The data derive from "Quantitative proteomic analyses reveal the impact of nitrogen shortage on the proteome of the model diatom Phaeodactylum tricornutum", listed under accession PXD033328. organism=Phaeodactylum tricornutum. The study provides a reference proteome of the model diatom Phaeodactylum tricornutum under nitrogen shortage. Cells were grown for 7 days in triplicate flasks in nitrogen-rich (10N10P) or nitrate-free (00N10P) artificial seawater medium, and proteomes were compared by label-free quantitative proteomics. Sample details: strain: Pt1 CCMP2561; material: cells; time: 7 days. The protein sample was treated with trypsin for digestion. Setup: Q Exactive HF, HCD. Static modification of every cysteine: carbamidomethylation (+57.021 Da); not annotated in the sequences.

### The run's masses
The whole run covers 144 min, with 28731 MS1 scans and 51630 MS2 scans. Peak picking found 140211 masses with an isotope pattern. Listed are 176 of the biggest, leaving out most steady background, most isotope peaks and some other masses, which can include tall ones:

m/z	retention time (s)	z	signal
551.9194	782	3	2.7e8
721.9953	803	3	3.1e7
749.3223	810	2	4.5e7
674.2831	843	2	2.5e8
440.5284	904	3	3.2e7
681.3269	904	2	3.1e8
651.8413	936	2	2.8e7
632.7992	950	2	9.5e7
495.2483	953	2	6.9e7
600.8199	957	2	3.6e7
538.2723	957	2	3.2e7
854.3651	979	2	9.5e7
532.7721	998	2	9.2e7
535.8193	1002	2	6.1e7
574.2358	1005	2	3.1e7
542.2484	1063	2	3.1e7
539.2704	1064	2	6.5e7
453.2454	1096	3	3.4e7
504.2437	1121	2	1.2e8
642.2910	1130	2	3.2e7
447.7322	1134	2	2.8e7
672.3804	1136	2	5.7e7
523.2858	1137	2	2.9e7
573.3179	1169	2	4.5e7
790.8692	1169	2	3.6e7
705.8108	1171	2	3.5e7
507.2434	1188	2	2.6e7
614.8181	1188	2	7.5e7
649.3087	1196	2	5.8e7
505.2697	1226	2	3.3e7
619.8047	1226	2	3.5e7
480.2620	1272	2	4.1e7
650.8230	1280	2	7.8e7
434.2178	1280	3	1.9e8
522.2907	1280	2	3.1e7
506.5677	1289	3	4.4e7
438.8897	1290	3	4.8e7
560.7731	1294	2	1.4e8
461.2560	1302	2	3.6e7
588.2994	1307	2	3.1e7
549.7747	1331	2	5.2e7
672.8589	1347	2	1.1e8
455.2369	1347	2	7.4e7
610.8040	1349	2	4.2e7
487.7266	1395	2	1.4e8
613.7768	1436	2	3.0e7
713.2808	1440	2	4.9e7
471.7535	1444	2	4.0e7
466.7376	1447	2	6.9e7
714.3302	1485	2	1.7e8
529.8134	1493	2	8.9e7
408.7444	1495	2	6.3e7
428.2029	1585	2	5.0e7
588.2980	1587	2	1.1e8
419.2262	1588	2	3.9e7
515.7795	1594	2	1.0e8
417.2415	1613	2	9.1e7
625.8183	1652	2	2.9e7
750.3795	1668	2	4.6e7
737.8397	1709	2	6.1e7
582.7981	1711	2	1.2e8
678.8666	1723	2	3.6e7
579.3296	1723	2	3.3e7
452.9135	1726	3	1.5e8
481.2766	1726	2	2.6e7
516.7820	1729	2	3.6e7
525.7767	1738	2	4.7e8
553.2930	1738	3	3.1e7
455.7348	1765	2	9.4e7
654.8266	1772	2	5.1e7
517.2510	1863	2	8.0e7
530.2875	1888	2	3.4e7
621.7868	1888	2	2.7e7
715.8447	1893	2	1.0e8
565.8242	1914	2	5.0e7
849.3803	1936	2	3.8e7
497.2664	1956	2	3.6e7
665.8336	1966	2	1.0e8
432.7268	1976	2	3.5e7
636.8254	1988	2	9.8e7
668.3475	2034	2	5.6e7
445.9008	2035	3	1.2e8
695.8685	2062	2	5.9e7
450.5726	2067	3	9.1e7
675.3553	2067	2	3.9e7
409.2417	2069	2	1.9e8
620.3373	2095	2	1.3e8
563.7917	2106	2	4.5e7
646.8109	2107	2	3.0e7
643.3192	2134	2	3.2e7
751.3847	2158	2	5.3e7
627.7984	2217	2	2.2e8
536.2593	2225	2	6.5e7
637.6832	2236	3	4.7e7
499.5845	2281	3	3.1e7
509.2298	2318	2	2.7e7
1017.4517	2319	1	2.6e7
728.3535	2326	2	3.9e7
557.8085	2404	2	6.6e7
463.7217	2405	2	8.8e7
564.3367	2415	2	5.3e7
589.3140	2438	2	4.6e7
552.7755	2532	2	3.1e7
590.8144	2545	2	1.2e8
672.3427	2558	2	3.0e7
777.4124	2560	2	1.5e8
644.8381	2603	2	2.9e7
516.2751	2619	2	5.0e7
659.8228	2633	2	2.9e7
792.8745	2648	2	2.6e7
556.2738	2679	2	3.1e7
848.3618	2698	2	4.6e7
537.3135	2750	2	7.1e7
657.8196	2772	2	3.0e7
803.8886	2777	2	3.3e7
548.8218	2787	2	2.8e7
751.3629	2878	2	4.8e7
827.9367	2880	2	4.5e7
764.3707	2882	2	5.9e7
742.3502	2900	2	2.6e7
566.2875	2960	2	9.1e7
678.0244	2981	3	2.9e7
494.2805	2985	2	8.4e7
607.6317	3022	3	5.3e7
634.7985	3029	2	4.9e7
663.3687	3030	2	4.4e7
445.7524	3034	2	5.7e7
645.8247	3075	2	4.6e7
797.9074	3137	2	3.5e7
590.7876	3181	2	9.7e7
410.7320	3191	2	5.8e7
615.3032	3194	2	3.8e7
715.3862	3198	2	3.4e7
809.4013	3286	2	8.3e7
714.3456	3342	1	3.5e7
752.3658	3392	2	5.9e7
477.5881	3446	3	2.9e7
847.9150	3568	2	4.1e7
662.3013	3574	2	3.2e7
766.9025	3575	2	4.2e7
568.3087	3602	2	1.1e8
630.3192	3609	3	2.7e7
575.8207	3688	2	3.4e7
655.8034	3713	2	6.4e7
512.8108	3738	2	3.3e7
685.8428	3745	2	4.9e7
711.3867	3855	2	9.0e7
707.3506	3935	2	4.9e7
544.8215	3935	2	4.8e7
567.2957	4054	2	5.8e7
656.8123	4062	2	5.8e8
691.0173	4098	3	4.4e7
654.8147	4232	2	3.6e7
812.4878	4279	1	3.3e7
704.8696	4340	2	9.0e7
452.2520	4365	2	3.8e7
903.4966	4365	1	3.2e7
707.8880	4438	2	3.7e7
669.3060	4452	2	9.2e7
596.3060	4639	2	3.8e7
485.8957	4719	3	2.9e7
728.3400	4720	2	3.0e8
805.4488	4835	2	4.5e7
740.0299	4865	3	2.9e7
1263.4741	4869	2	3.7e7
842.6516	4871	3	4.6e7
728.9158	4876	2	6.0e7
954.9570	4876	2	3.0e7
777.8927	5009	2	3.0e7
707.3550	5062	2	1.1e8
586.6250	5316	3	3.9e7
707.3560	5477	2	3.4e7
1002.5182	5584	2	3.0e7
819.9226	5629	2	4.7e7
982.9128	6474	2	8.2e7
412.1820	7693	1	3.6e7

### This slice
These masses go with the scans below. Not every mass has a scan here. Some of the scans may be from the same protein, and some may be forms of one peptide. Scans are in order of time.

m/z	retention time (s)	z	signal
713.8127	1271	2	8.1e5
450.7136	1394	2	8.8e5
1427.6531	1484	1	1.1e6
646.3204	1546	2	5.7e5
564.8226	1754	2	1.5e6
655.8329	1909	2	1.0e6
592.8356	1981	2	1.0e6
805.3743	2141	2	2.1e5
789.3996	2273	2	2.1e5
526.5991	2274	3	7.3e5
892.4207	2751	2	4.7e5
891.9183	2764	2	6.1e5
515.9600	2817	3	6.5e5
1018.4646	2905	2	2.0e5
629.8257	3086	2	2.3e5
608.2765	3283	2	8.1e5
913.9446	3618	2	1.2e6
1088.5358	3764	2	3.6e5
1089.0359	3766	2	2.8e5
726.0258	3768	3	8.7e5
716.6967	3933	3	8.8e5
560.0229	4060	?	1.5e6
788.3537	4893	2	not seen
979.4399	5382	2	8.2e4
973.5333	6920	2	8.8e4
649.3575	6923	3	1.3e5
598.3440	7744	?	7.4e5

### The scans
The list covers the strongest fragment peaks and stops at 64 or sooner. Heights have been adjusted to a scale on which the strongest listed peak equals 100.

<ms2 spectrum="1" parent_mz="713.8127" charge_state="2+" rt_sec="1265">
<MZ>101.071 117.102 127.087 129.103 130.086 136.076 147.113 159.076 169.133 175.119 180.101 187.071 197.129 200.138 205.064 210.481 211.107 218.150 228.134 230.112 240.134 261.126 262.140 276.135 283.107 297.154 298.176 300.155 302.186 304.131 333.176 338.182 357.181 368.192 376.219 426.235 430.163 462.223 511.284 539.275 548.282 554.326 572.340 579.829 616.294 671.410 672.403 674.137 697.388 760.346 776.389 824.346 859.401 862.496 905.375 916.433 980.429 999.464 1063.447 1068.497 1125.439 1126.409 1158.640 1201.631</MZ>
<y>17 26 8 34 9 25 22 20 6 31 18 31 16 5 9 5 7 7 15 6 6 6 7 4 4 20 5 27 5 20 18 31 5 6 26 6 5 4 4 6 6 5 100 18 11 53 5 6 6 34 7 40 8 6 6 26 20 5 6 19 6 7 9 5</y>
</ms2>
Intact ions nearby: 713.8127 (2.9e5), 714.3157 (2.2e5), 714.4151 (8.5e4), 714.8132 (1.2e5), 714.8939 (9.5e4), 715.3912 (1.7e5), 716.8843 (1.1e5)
Interpretation: DALM(ox)GVGSAM(ox)EADK
Reliability: 99%
From: Uncharacterized protein (PTTT1_LOCUS46591, A0A8J9X959)
Assignments: 129.103 [y1-H2O], 130.086 [y1-NH3], 147.113 [y1], 159.076 [a2], 187.071 [b2], 262.140 [y2], 300.155 [b3], 304.131 [int M(ox)GV], 333.176 [y3], 462.223 [y4], 616.294 [y6-CH4SO], 760.346 [y8-CH4SO], 824.346 [y8], 916.433 [y10-CH4SO], 980.429 [y10]

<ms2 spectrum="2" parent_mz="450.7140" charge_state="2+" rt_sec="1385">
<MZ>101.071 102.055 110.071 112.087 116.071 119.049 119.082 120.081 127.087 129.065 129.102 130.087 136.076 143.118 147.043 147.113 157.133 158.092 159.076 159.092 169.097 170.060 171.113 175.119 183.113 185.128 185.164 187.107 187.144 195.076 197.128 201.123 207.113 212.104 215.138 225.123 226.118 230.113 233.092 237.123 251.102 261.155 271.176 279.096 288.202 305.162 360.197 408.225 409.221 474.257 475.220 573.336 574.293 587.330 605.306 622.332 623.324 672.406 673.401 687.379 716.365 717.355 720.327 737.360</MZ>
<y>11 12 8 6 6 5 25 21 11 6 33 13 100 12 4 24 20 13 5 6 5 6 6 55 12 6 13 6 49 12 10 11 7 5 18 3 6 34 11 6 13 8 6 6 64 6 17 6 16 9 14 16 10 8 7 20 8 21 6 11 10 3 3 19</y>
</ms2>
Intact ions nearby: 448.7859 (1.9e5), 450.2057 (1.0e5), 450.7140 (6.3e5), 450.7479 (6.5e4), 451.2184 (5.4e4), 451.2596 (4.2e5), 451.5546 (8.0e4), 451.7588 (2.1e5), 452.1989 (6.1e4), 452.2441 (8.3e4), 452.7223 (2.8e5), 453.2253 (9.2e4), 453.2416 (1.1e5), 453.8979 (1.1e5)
Interpretation: YDNVSFR
Reliability: 90%
From: Pds-like3, phytoene desaturase-like protein (PHATRDRAFT_15806, B7GA36)
Assignments: 112.087 [immonium R-NH3], 120.081 [immonium F], 136.076 [immonium Y], 158.092 [y1-NH3], 175.119 [y1], 251.102 [a2], 279.096 [b2], 305.162 [y2-NH3], 409.221 [y3], 605.306 [y5-NH3], 622.332 [y5], 720.327 [y6-NH3], 737.360 [y6]

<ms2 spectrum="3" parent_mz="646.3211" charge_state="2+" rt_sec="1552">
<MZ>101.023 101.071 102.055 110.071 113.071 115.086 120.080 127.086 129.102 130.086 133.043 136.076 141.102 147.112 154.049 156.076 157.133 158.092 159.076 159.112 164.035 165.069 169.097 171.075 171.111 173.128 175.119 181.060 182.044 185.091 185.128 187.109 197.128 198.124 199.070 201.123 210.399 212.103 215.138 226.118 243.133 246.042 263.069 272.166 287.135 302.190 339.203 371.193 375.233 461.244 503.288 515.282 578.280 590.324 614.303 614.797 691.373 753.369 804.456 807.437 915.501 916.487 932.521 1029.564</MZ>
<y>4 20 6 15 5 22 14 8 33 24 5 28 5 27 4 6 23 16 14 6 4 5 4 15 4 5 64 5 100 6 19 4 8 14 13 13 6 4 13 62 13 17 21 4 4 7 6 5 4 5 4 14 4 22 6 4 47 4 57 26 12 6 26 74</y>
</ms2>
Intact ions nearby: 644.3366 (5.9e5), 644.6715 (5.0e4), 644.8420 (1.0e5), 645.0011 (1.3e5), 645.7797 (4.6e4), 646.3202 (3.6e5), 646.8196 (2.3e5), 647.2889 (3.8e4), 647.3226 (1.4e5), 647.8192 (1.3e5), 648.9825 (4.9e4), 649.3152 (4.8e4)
Interpretation: DM(ox)PQLTSQSLR
Reliability: 99%
From: Pds-like3, phytoene desaturase-like protein (PHATRDRAFT_15806, B7GA36)
Assignments: 101.071 [immonium Q], 158.092 [y1-NH3], 175.119 [y1], 199.070 [b2-CH4SO], 263.069 [b2], 339.203 [int PQL], 375.233 [y3], 503.288 [y4], 515.282 [y9++], 590.324 [y5], 691.373 [y6], 804.456 [y7], 932.521 [y8], 1029.564 [y9]

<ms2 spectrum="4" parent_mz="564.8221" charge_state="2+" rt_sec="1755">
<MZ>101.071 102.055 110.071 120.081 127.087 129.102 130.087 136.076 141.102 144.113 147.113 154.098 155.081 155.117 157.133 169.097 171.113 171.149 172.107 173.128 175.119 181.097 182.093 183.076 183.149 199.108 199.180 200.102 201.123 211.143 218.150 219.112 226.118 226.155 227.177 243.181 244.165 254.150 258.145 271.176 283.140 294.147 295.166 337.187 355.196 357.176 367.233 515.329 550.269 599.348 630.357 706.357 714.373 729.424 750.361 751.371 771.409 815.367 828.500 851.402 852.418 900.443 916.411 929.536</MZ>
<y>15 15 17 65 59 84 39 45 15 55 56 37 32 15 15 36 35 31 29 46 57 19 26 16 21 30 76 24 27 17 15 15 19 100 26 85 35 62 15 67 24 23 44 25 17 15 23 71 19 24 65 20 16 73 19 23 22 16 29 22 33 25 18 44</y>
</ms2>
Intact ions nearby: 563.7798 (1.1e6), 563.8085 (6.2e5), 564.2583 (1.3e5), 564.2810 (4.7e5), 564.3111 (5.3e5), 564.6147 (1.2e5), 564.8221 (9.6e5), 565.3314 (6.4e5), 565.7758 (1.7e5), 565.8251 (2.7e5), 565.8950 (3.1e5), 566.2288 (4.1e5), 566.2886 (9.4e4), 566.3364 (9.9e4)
Interpretation: QATVVDAAVVR
Reliability: 99%
From: Pds-like3, phytoene desaturase-like protein (PHATRDRAFT_15806, B7GA36)
Assignments: 101.071 [a1], 172.107 [a2], 175.119 [y1], 182.093 [b2-H2O], 183.076 [b2-NH3], 200.102 [b2], 283.140 [b3-H2O], 357.176 [int VDAA], 515.329 [y5], 630.357 [y6], 729.424 [y7], 828.500 [y8], 929.536 [y9]

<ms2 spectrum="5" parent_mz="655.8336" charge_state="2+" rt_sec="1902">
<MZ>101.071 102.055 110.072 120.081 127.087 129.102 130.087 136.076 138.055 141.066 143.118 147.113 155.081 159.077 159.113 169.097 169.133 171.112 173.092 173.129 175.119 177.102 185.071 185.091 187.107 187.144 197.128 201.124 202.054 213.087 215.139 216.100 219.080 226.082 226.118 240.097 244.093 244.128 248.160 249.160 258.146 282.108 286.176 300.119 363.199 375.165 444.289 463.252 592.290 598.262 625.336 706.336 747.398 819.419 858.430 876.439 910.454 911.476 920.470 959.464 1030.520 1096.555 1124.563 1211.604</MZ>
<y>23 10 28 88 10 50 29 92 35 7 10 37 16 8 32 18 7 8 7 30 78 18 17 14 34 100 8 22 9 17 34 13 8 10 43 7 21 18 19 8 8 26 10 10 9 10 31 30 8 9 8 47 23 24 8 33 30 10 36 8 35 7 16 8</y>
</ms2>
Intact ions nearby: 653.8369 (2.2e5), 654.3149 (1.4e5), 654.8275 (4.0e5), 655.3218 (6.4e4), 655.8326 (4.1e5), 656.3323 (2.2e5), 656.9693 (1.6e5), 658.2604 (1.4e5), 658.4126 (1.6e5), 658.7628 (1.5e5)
Interpretation: VSGFTLNESQTK
Reliability: 99%
From: Pds-like3, phytoene desaturase-like protein (PHATRDRAFT_15806, B7GA36)
Assignments: 101.071 [immonium Q], 102.055 [immonium E], 120.081 [immonium F], 129.102 [y1-H2O], 130.087 [y1-NH3], 147.113 [y1], 159.113 [a2], 169.097 [b2-H2O], 187.107 [b2], 226.118 [b3-H2O], 244.128 [b3], 248.160 [y2], 463.252 [y4], 592.290 [y5], 706.336 [y6], 819.419 [y7], 920.470 [y8], 1124.563 [y10], 1211.604 [y11]

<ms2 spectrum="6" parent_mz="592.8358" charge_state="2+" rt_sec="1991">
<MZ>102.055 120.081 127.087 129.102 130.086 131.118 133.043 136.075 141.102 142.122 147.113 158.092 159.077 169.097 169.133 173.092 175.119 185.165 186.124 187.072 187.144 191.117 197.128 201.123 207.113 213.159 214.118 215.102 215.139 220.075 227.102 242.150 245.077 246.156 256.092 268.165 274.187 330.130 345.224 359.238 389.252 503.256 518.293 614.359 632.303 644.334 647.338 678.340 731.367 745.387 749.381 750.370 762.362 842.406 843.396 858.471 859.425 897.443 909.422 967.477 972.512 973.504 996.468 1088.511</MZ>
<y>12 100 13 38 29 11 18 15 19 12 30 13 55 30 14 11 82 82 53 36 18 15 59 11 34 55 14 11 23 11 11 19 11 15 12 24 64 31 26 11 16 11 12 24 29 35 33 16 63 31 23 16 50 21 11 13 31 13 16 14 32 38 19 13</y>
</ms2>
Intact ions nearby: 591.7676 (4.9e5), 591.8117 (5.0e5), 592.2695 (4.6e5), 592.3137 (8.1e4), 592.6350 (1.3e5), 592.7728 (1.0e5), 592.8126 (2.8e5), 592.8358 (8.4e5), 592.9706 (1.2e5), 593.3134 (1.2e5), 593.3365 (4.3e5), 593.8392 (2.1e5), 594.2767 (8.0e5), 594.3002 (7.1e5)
Interpretation: IVIQSPSDAVR
Reliability: 99%
From: Uncharacterized protein (PTTT1_LOCUS46591, A0A8J9X959)
Assignments: 158.092 [y1-NH3], 175.119 [y1], 185.165 [a2], 213.159 [b2], 274.187 [y2], 345.224 [y3], 644.334 [y6], 731.367 [y7], 842.406 [y8-NH3], 859.425 [y8], 972.512 [y9]

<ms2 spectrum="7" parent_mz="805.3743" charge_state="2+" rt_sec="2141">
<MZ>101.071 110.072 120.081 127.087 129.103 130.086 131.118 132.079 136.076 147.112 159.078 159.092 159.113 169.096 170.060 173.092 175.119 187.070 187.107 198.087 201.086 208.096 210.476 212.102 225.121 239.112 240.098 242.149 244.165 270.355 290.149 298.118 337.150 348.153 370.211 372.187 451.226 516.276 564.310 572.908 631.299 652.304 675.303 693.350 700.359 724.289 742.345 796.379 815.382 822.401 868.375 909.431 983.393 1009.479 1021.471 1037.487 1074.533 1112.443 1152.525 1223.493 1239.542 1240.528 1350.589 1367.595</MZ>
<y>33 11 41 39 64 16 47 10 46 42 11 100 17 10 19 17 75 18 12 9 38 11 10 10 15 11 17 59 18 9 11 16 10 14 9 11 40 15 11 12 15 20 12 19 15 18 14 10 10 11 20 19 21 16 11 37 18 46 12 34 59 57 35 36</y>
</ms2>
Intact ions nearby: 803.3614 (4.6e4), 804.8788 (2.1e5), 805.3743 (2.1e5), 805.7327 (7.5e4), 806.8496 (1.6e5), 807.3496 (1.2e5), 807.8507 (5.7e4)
Interpretation: LQQSDQSEEIFER picked at isotope +1
Reliability: 90%
From: Uncharacterized protein (PTTT1_LOCUS7141, A0A8J9S0V5)
Assignments: 101.071 [immonium Q], 120.081 [immonium F], 175.119 [y1], 225.121 [b2-NH3], 242.149 [b2], 370.211 [b3], 451.226 [y3], 564.310 [y4], 675.303 [y11-H2O++], 693.350 [y5], 796.379 [prec-NH3++], 822.401 [y6], 909.431 [y7], 1037.487 [y8], 1152.525 [y9], 1239.542 [y10], 1350.589 [y11-NH3], 1367.595 [y11]

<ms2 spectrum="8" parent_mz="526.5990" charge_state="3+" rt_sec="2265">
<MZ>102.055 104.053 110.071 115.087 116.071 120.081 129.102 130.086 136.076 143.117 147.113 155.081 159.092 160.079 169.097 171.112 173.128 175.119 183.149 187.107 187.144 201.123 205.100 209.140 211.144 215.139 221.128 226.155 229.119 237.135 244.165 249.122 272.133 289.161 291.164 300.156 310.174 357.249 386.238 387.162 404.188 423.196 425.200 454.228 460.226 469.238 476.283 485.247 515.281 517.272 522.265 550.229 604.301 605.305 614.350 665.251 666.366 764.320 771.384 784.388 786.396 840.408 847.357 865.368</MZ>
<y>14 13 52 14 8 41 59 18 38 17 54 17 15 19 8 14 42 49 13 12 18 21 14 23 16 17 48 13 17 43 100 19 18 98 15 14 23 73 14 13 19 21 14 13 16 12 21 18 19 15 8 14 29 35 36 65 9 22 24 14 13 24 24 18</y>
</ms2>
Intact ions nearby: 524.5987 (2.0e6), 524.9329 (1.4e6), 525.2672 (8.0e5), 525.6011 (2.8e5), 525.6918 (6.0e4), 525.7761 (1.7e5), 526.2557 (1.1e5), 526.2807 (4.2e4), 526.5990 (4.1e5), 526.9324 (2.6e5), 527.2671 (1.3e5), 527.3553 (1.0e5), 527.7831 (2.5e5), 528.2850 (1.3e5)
Interpretation: DDRYDVTVVEAAPK
Reliability: 99%
From: Pds-like3, phytoene desaturase-like protein (PHATRDRAFT_15806, B7GA36)
Assignments: 102.055 [immonium E], 129.102 [y1-H2O], 130.086 [y1-NH3], 136.076 [immonium Y], 147.113 [y1], 226.155 [y2-H2O], 244.165 [y2], 300.156 [int VEA], 386.238 [y4], 387.162 [b3], 515.281 [y5], 550.229 [b4], 614.350 [y6], 665.251 [b5], 764.320 [b6], 847.357 [b7-H2O], 865.368 [b7]

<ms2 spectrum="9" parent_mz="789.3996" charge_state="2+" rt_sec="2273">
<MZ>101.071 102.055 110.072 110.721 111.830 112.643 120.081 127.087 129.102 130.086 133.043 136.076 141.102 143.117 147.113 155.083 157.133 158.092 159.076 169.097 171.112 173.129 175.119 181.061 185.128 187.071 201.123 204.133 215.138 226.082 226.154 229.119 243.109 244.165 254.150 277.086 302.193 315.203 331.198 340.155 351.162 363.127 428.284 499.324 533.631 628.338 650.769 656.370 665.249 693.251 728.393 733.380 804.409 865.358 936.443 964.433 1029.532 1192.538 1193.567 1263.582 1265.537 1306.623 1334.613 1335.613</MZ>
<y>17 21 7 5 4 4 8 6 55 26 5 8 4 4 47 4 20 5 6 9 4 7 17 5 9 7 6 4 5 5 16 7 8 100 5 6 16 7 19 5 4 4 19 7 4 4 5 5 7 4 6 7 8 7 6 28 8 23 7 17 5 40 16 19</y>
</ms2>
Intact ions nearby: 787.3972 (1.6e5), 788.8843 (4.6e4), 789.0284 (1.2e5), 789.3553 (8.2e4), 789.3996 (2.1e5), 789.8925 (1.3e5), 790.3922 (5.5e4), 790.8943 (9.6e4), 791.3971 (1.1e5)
The same neutral mass as scan 8, in a different charge state and at about the same time. Shared peaks include that scan's b5, b7, y1 and y2.
Interpretation: DDRYDVTVVEAAPK
Reliability: 90%
From: Pds-like3, phytoene desaturase-like protein (PHATRDRAFT_15806, B7GA36)
Assignments: 102.055 [immonium E], 129.102 [y1-H2O], 130.086 [y1-NH3], 136.076 [immonium Y], 147.113 [y1], 226.154 [y2-H2O], 244.165 [y2], 315.203 [y3], 665.249 [b5], 865.358 [b7], 936.443 [a8], 964.433 [b8], 1192.538 [b10], 1263.582 [b11], 1306.623 [a12], 1334.613 [b12], 1335.613 [b12 13C]

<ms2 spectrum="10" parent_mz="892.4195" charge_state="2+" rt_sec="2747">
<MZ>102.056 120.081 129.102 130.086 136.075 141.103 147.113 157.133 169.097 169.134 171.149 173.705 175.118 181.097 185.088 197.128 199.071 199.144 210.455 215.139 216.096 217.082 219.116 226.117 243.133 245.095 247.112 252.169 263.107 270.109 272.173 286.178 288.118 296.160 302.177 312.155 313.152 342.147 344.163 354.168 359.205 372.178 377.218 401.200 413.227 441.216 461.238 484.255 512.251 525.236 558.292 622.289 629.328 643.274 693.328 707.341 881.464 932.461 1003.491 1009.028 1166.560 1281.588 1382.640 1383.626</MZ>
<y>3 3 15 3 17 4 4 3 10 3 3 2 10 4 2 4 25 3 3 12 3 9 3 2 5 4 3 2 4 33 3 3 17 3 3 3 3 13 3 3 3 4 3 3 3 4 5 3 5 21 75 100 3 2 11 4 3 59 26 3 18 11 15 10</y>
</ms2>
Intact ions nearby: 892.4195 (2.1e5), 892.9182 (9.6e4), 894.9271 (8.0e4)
Interpretation: DTALTDYAPQGQYSPR picked at isotope +1
Reliability: 99%
From: Pds-like3, phytoene desaturase-like protein (PHATRDRAFT_15806, B7GA36)
Assignments: 136.075 [immonium Y], 175.118 [y1], 199.071 [b2-H2O], 217.082 [b2], 270.109 [b3-H2O], 272.173 [y2], 286.178 [int TAL], 288.118 [b3], 359.205 [y3], 401.200 [b4], 707.341 [y6], 932.461 [y8], 1003.491 [y9], 1166.560 [y10], 1281.588 [y11], 1382.640 [y12]

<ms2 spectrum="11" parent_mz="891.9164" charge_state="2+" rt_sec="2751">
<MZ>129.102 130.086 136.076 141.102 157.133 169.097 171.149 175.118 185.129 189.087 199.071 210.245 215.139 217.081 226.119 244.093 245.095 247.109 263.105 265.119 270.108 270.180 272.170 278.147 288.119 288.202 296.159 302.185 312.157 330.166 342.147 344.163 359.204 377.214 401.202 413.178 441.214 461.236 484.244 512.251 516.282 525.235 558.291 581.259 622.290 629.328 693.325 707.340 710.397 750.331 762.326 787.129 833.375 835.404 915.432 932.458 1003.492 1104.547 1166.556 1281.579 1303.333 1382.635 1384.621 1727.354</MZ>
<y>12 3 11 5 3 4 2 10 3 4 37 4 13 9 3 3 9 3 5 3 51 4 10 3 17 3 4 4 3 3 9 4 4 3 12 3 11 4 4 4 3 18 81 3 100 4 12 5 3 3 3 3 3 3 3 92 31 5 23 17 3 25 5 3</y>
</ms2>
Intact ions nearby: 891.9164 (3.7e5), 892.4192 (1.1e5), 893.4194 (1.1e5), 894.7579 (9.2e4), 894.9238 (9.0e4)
Interpretation: DTALTDYAPQGQYSPR
Reliability: 99%
From: Pds-like3, phytoene desaturase-like protein (PHATRDRAFT_15806, B7GA36)
Assignments: 136.076 [immonium Y], 141.102 [int AP-CO], 157.133 [int AL-CO], 169.097 [int AP], 175.118 [y1], 185.129 [int AL], 189.087 [a2], 199.071 [b2-H2O], 215.139 [int LT], 217.081 [b2], 226.119 [int PQ], 270.108 [b3-H2O], 272.170 [y2], 288.119 [b3], 312.157 [int LTD-H2O], 330.166 [int LTD], 359.204 [y3], 401.202 [b4], 484.244 [b5-H2O], 707.340 [y6], 762.326 [b7-H2O], 833.375 [b8-H2O], 835.404 [y7], 915.432 [y8-NH3], 932.458 [y8], 1003.492 [y9], 1166.556 [y10], 1281.579 [y11], 1382.635 [y12]

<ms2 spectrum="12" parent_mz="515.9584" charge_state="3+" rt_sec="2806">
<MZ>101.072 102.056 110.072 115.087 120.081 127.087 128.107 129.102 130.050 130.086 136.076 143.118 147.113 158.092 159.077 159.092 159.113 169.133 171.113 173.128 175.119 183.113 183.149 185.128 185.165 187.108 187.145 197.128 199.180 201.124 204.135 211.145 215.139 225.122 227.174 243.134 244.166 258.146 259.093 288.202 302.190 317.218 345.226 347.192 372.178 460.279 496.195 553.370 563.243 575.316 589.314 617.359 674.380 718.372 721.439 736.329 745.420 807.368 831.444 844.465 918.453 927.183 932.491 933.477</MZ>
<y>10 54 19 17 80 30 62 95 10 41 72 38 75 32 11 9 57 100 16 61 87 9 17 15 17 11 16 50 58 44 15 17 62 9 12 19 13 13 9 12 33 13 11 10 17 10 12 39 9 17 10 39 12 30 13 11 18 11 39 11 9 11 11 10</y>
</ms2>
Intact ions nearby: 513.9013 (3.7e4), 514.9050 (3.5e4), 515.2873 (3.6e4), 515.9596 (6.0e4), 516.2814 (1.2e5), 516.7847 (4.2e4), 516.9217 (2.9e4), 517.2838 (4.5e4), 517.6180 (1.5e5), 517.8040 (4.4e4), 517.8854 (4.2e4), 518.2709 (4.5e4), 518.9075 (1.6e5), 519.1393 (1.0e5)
Interpretation: ILPVASDEPHVALGK
Reliability: 75%
Other candidates: none of these - 25%
From: Pds-like3, phytoene desaturase-like protein (PHATRDRAFT_15806, B7GA36), if the peptide is right
Assignments: 102.056 [immonium E], 110.072 [immonium H], 129.102 [y1-H2O], 130.086 [y1-NH3], 147.113 [y1], 159.113 [y3++], 187.108 [y2-NH3], 199.180 [a2], 204.135 [y2], 227.174 [b2], 244.166 [y5++], 317.218 [y3], 721.439 [y7]

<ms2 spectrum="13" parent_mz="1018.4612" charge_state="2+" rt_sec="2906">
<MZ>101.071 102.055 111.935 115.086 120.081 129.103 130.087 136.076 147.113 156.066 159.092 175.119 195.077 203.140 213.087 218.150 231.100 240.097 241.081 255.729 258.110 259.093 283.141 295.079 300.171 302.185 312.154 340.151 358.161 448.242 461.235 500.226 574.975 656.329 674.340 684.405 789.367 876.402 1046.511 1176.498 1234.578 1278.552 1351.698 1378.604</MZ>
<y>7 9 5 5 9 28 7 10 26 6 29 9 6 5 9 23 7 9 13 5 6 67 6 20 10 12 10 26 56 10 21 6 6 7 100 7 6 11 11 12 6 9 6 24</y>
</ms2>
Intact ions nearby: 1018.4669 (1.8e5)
Interpretation: EEVLWTTGNESDPETEAK picked at isotope +1
Reliability: 99%
From: Uncharacterized protein (PHATRDRAFT_45653, B7FYE8)
Assignments: 102.055 [a1], 129.103 [y1-H2O], 130.087 [y1-NH3], 147.113 [y1], 159.092 [immonium W], 213.087 [int DP], 218.150 [y2], 231.100 [a2], 241.081 [b2-H2O], 259.093 [b2], 300.171 [int LW], 340.151 [b3-H2O], 358.161 [b3], 448.242 [y4], 656.329 [y6-H2O], 674.340 [y6], 789.367 [y7], 876.402 [y8], 1176.498 [y11], 1378.604 [y13]

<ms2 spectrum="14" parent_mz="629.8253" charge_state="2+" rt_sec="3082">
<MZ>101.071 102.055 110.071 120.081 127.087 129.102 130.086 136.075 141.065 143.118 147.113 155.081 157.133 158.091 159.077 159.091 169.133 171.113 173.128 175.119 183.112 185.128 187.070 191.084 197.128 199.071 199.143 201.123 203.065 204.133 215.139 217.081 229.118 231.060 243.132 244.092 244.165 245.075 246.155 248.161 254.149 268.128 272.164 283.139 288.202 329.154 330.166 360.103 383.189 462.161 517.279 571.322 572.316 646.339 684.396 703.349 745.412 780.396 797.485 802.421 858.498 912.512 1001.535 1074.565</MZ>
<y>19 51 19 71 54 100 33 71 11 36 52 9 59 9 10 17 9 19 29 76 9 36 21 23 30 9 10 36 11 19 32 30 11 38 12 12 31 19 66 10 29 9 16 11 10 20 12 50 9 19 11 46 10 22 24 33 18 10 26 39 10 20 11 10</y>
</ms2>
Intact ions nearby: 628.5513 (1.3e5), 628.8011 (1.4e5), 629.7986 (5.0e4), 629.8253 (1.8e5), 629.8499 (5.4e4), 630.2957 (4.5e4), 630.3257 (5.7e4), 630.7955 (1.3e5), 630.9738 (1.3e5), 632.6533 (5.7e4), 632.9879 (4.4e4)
Interpretation: M(ox)AQDILPLDAR
Reliability: 99%
From: Uncharacterized protein (PTTT1_LOCUS7141, A0A8J9S0V5)
Assignments: 101.071 [immonium Q], 155.081 [b2-CH4SO], 158.091 [y1-NH3], 175.119 [y1], 191.084 [a2], 246.155 [y2], 283.139 [b3-CH4SO], 462.161 [b4], 571.322 [y5], 684.396 [y6], 797.485 [y7], 912.512 [y8]

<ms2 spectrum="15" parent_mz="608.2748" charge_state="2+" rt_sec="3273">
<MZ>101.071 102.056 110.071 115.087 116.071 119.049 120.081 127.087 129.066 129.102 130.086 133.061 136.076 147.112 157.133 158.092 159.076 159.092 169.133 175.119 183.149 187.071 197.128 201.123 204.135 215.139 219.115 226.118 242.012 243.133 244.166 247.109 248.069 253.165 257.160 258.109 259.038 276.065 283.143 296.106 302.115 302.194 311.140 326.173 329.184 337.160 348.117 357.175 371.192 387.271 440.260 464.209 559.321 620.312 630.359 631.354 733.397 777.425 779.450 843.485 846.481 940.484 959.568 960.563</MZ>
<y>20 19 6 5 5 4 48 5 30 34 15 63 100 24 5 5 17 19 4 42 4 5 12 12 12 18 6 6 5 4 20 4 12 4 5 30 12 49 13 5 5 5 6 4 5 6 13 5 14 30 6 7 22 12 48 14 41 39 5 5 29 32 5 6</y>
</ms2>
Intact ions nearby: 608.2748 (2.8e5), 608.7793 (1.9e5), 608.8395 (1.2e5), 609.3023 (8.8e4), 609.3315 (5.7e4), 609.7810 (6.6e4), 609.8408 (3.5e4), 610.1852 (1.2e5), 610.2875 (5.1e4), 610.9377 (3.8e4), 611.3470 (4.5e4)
Interpretation: DCYFAGDIVR
Reliability: 99%
From: Pds-like3, phytoene desaturase-like protein (PHATRDRAFT_15806, B7GA36)
Assignments: 101.071 [int AG-CO], 120.081 [immonium F], 129.066 [int AG], 136.076 [immonium Y], 158.092 [y1-NH3], 175.119 [y1], 219.115 [int FA], 248.069 [a2], 257.160 [y2-NH3], 276.065 [b2], 283.143 [int YF-CO], 311.140 [int YF], 357.175 [int AGDI], 387.271 [y3], 559.321 [y5], 630.359 [y6], 777.425 [y7], 940.484 [y8]

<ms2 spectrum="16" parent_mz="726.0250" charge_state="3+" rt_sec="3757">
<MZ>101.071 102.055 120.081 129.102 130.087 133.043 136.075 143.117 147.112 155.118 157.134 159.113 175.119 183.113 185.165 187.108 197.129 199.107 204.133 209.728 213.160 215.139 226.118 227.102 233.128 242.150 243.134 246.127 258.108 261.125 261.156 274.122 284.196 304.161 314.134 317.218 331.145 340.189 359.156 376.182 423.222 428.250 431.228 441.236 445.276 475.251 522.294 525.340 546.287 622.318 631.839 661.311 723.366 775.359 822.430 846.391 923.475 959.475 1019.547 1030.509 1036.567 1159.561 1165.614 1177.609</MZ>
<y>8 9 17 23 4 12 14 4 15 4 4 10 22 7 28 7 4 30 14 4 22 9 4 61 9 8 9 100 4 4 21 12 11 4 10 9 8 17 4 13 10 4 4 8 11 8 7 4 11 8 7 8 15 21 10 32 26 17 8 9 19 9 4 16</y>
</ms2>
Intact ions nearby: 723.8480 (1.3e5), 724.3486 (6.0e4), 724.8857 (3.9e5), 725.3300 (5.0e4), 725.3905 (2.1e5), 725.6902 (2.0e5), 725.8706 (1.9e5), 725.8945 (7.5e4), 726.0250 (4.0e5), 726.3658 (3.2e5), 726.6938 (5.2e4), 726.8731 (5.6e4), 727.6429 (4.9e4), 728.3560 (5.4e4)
Interpretation: VLAAGIEM(ox)SQEALANDEIER picked at isotope +1
Reliability: 98%
From: Uncharacterized protein (PHATRDRAFT_45653, B7FYE8)
Assignments: 101.071 [immonium Q], 102.055 [immonium E], 175.119 [y1], 185.165 [a2], 213.160 [b2], 242.150 [int AGI], 284.196 [b3], 304.161 [y2], 525.340 [b6], 546.287 [y4], 661.311 [y5], 775.359 [y6], 846.391 [y7], 959.475 [y8], 1030.509 [y9], 1159.561 [y10]

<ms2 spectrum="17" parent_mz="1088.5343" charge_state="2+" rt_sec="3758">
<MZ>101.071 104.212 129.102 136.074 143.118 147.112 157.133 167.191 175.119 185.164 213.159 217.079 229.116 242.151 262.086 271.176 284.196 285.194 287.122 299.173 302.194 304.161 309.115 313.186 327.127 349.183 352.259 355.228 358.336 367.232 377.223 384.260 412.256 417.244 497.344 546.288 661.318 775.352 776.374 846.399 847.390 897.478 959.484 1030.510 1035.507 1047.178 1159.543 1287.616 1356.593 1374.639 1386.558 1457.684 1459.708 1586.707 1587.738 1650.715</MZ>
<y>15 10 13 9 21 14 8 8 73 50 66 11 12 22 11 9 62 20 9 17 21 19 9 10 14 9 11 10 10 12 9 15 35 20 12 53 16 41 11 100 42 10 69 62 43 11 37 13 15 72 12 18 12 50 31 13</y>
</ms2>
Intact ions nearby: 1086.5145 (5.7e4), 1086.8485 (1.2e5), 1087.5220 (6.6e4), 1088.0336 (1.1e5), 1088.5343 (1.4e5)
Interpretation: VLAAGIEM(ox)SQEALANDEIER picked at isotope +1
Reliability: 99%
From: Uncharacterized protein (PHATRDRAFT_45653, B7FYE8)
Assignments: 101.071 [immonium Q], 175.119 [y1], 185.164 [a2], 213.159 [b2], 242.151 [int AGI], 284.196 [b3], 304.161 [y2], 313.186 [int LAAG], 355.228 [b4], 384.260 [a5], 412.256 [b5], 417.244 [y3], 546.288 [y4], 661.318 [y5], 775.352 [y6], 846.399 [y7], 959.484 [y8], 1030.510 [y9], 1159.543 [y10], 1287.616 [y11], 1374.639 [y12], 1457.684 [y13-CH4SO], 1650.715 [y14]

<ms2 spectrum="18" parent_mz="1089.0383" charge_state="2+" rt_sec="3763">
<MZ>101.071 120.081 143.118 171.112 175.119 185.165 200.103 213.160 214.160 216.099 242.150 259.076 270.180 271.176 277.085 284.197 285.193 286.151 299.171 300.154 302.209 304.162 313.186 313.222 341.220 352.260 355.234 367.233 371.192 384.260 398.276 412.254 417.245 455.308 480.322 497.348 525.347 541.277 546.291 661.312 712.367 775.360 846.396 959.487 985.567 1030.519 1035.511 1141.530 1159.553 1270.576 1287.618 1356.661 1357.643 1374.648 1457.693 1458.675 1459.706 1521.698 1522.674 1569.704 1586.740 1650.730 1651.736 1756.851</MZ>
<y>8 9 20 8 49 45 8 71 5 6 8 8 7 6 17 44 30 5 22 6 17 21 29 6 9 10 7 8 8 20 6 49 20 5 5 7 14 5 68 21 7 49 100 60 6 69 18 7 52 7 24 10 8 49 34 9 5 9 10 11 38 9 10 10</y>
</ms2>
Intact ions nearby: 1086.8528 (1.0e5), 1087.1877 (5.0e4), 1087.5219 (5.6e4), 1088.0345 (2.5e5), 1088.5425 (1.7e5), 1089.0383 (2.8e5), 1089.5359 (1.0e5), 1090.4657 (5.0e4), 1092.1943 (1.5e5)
Interpretation: VLAAGIEM(ox)SQEALANDEIER picked at isotope +2
Reliability: 99%
From: Uncharacterized protein (PHATRDRAFT_45653, B7FYE8)
Assignments: 101.071 [immonium Q], 143.118 [int GI-CO], 171.112 [int GI], 175.119 [y1], 185.165 [a2], 200.103 [int AAG], 213.160 [b2], 216.099 [int SQ], 242.150 [int AGI], 259.076 [int EM(ox)-H2O], 277.085 [int EM(ox)], 284.197 [b3], 286.151 [y2-H2O], 299.171 [int LAN], 300.154 [int GIE], 304.162 [y2], 313.186 [int LAAG], 355.234 [b4], 371.192 [int AGIE], 384.260 [a5], 412.254 [b5], 417.245 [y3], 497.348 [a6], 525.347 [b6], 546.291 [y4], 661.312 [y5], 775.360 [y6], 846.396 [y7], 959.487 [y8], 1030.519 [y9], 1159.553 [y10], 1270.576 [y11-NH3], 1287.618 [y11], 1357.643 [y12-NH3], 1374.648 [y12], 1457.693 [y13-CH4SO], 1521.698 [y13], 1586.740 [y14-CH4SO], 1650.730 [y14], 1651.736 [y14 13C]

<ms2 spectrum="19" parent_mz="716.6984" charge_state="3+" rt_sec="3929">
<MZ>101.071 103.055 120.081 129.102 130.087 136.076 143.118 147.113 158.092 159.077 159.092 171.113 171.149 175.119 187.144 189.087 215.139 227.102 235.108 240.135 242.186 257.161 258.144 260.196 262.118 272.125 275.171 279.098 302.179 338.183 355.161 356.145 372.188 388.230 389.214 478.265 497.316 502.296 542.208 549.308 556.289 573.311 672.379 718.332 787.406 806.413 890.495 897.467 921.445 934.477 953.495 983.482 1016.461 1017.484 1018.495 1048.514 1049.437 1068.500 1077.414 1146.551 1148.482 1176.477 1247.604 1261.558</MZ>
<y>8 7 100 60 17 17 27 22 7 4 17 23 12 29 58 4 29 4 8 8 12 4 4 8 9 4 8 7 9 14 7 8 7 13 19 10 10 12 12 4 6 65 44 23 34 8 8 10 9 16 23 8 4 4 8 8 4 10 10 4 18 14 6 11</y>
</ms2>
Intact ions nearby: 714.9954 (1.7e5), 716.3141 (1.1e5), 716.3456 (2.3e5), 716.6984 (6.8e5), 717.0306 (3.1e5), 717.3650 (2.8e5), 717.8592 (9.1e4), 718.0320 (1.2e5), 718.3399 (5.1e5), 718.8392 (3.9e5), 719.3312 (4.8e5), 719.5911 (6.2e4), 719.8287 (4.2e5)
Interpretation: AVIKPEEADFNFDVGQGGVR
Reliability: 90%
From: Uncharacterized protein (PTTT1_LOCUS46591, A0A8J9X959)
Assignments: 101.071 [immonium Q], 120.081 [immonium F], 143.118 [a2], 158.092 [y1-NH3], 171.113 [b2], 175.119 [y1], 257.161 [y2-NH3], 272.125 [int DVG], 356.145 [int PEE], 388.230 [y4], 542.208 [int PEEAD], 556.289 [y6-NH3], 573.311 [y6], 672.379 [y7], 787.406 [y8], 934.477 [y9], 953.495 [b9], 1048.514 [y10]

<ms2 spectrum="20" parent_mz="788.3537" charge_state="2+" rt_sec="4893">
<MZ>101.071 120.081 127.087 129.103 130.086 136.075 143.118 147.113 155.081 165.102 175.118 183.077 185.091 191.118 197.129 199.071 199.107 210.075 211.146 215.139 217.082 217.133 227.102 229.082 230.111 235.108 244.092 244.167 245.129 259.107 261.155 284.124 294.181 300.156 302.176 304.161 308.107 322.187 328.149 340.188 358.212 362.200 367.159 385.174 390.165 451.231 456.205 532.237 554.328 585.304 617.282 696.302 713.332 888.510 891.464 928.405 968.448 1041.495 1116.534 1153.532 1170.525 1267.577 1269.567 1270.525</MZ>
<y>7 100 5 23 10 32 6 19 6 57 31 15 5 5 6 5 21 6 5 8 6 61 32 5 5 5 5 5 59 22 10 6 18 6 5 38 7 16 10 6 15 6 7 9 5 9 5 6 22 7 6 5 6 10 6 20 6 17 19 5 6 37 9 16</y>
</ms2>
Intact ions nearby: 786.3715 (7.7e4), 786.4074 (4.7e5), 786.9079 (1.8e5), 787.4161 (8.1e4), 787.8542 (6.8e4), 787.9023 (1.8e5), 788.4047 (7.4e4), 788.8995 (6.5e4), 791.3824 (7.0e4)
Interpretation: FCPELSQFDEFR picked at isotope +1
Reliability: 99%
From: Pds-like3, phytoene desaturase-like protein (PHATRDRAFT_15806, B7GA36)
Assignments: 101.071 [immonium Q], 120.081 [immonium F], 175.118 [y1], 308.107 [b2], 322.187 [y2], 340.188 [int PEL], 451.231 [y3], 456.205 [y7-NH3++], 696.302 [y5-NH3], 713.332 [y5], 928.405 [y7], 1041.495 [y8], 1153.532 [y9-NH3], 1170.525 [y9], 1267.577 [y10]

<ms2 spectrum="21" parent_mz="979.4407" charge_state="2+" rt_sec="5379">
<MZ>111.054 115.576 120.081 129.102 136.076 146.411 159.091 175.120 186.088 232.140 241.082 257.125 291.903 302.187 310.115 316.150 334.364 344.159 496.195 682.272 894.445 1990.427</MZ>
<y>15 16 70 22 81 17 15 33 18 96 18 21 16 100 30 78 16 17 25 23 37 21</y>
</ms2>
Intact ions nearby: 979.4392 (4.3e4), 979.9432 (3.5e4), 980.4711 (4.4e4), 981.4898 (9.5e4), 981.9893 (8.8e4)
Interpretation: DGHWWTTEEENINAAIA picked at isotope +1
Reliability: 60%
Other candidates: none of these - 40%
From: Uncharacterized protein (PTTT1_LOCUS46591, A0A8J9X959), if the peptide is right
Assignments: 159.091 [immonium W], 310.115 [b3], 496.195 [b4], 682.272 [b5]

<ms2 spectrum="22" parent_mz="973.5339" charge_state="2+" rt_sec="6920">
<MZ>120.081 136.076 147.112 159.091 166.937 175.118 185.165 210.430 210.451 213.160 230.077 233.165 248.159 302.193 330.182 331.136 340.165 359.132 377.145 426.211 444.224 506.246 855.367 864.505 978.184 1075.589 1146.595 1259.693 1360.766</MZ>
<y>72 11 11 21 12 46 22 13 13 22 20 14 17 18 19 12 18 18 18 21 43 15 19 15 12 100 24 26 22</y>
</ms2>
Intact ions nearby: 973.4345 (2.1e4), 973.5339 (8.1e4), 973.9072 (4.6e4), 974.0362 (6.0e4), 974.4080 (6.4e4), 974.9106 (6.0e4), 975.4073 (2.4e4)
Interpretation: VITNSATLAPDILAYLDR
Reliability: 90%
From: Uncharacterized protein (PHATRDRAFT_45653, B7FYE8)
Assignments: 136.076 [immonium Y], 175.118 [y1], 185.165 [a2], 213.160 [b2], 1075.589 [y9], 1146.595 [y10], 1259.693 [y11], 1360.766 [y12]

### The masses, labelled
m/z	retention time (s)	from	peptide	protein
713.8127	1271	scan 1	DALM(ox)GVGSAM(ox)EADK	Uncharacterized protein (A0A8J9X959)
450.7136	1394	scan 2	YDNVSFR	Pds-like3, phytoene desaturase-like protein (B7GA36)
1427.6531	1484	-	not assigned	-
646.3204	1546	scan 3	DM(ox)PQLTSQSLR	Pds-like3, phytoene desaturase-like protein (B7GA36)
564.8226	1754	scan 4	QATVVDAAVVR	Pds-like3, phytoene desaturase-like protein (B7GA36)
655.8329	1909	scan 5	VSGFTLNESQTK	Pds-like3, phytoene desaturase-like protein (B7GA36)
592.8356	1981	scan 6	IVIQSPSDAVR	Uncharacterized protein (A0A8J9X959)
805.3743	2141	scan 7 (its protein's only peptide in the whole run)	LQQSDQSEEIFER picked at isotope +1	Uncharacterized protein (A0A8J9S0V5) (rests on one peptide)
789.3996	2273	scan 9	DDRYDVTVVEAAPK	Pds-like3, phytoene desaturase-like protein (B7GA36)
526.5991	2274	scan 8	DDRYDVTVVEAAPK	Pds-like3, phytoene desaturase-like protein (B7GA36)
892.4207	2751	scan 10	DTALTDYAPQGQYSPR picked at isotope +1	Pds-like3, phytoene desaturase-like protein (B7GA36)
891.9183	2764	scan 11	DTALTDYAPQGQYSPR	Pds-like3, phytoene desaturase-like protein (B7GA36)
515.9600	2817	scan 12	ILPVASDEPHVALGK (uncertain)	Pds-like3, phytoene desaturase-like protein (B7GA36), if the peptide is right
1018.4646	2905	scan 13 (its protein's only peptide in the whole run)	EEVLWTTGNESDPETEAK picked at isotope +1	Uncharacterized protein (B7FYE8) (rests on one peptide)
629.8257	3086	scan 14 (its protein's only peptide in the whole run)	M(ox)AQDILPLDAR	Uncharacterized protein (A0A8J9S0V5) (rests on one peptide)
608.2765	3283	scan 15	DCYFAGDIVR	Pds-like3, phytoene desaturase-like protein (B7GA36)
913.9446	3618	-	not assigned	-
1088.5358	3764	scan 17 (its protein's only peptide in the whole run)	VLAAGIEM(ox)SQEALANDEIER picked at isotope +1	Uncharacterized protein (B7FYE8) (rests on one peptide)
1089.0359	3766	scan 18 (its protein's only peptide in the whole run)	VLAAGIEM(ox)SQEALANDEIER picked at isotope +2	Uncharacterized protein (B7FYE8) (rests on one peptide)
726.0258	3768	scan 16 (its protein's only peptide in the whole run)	VLAAGIEM(ox)SQEALANDEIER picked at isotope +1	Uncharacterized protein (B7FYE8) (rests on one peptide)
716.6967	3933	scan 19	AVIKPEEADFNFDVGQGGVR	Uncharacterized protein (A0A8J9X959)
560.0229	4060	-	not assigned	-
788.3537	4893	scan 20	FCPELSQFDEFR picked at isotope +1	Pds-like3, phytoene desaturase-like protein (B7GA36)
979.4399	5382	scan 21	DGHWWTTEEENINAAIA picked at isotope +1 (uncertain)	Uncharacterized protein (A0A8J9X959), if the peptide is right
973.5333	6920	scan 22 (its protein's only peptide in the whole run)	VITNSATLAPDILAYLDR	Uncharacterized protein (B7FYE8) (rests on one peptide)
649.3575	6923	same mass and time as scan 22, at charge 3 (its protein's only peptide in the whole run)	VITNSATLAPDILAYLDR	Uncharacterized protein (B7FYE8) (rests on one peptide)
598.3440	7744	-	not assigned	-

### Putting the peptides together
- Scans 1, 6 and 19: 3 peptides of Uncharacterized protein (PTTT1_LOCUS46591, A0A8J9X959). These scans cover residues 38-57 and 129-153 of its 251 residues. Scan 21 may belong here too.
- Scans 2, 3, 4, 5, 8, 9, 10, 11, 15 and 20: 8 peptides of Pds-like3, phytoene desaturase-like protein (PHATRDRAFT_15806, B7GA36). These scans cover residues 30-43, 86-101, 160-166, 252-263, 299-310, 409-419 and 434-454 of its 506 residues. Scan 12 may belong here too.
- Scans 7 and 14: 2 peptides of Uncharacterized protein (PTTT1_LOCUS7141, A0A8J9S0V5). These scans cover residues 152-164 and 234-244 of its 382 residues.
- Scans 13, 16, 17, 18 and 22: 3 peptides of Uncharacterized protein (PHATRDRAFT_45653, B7FYE8). These scans cover residues 453-470, 510-527 and 543-562 of its 575 residues.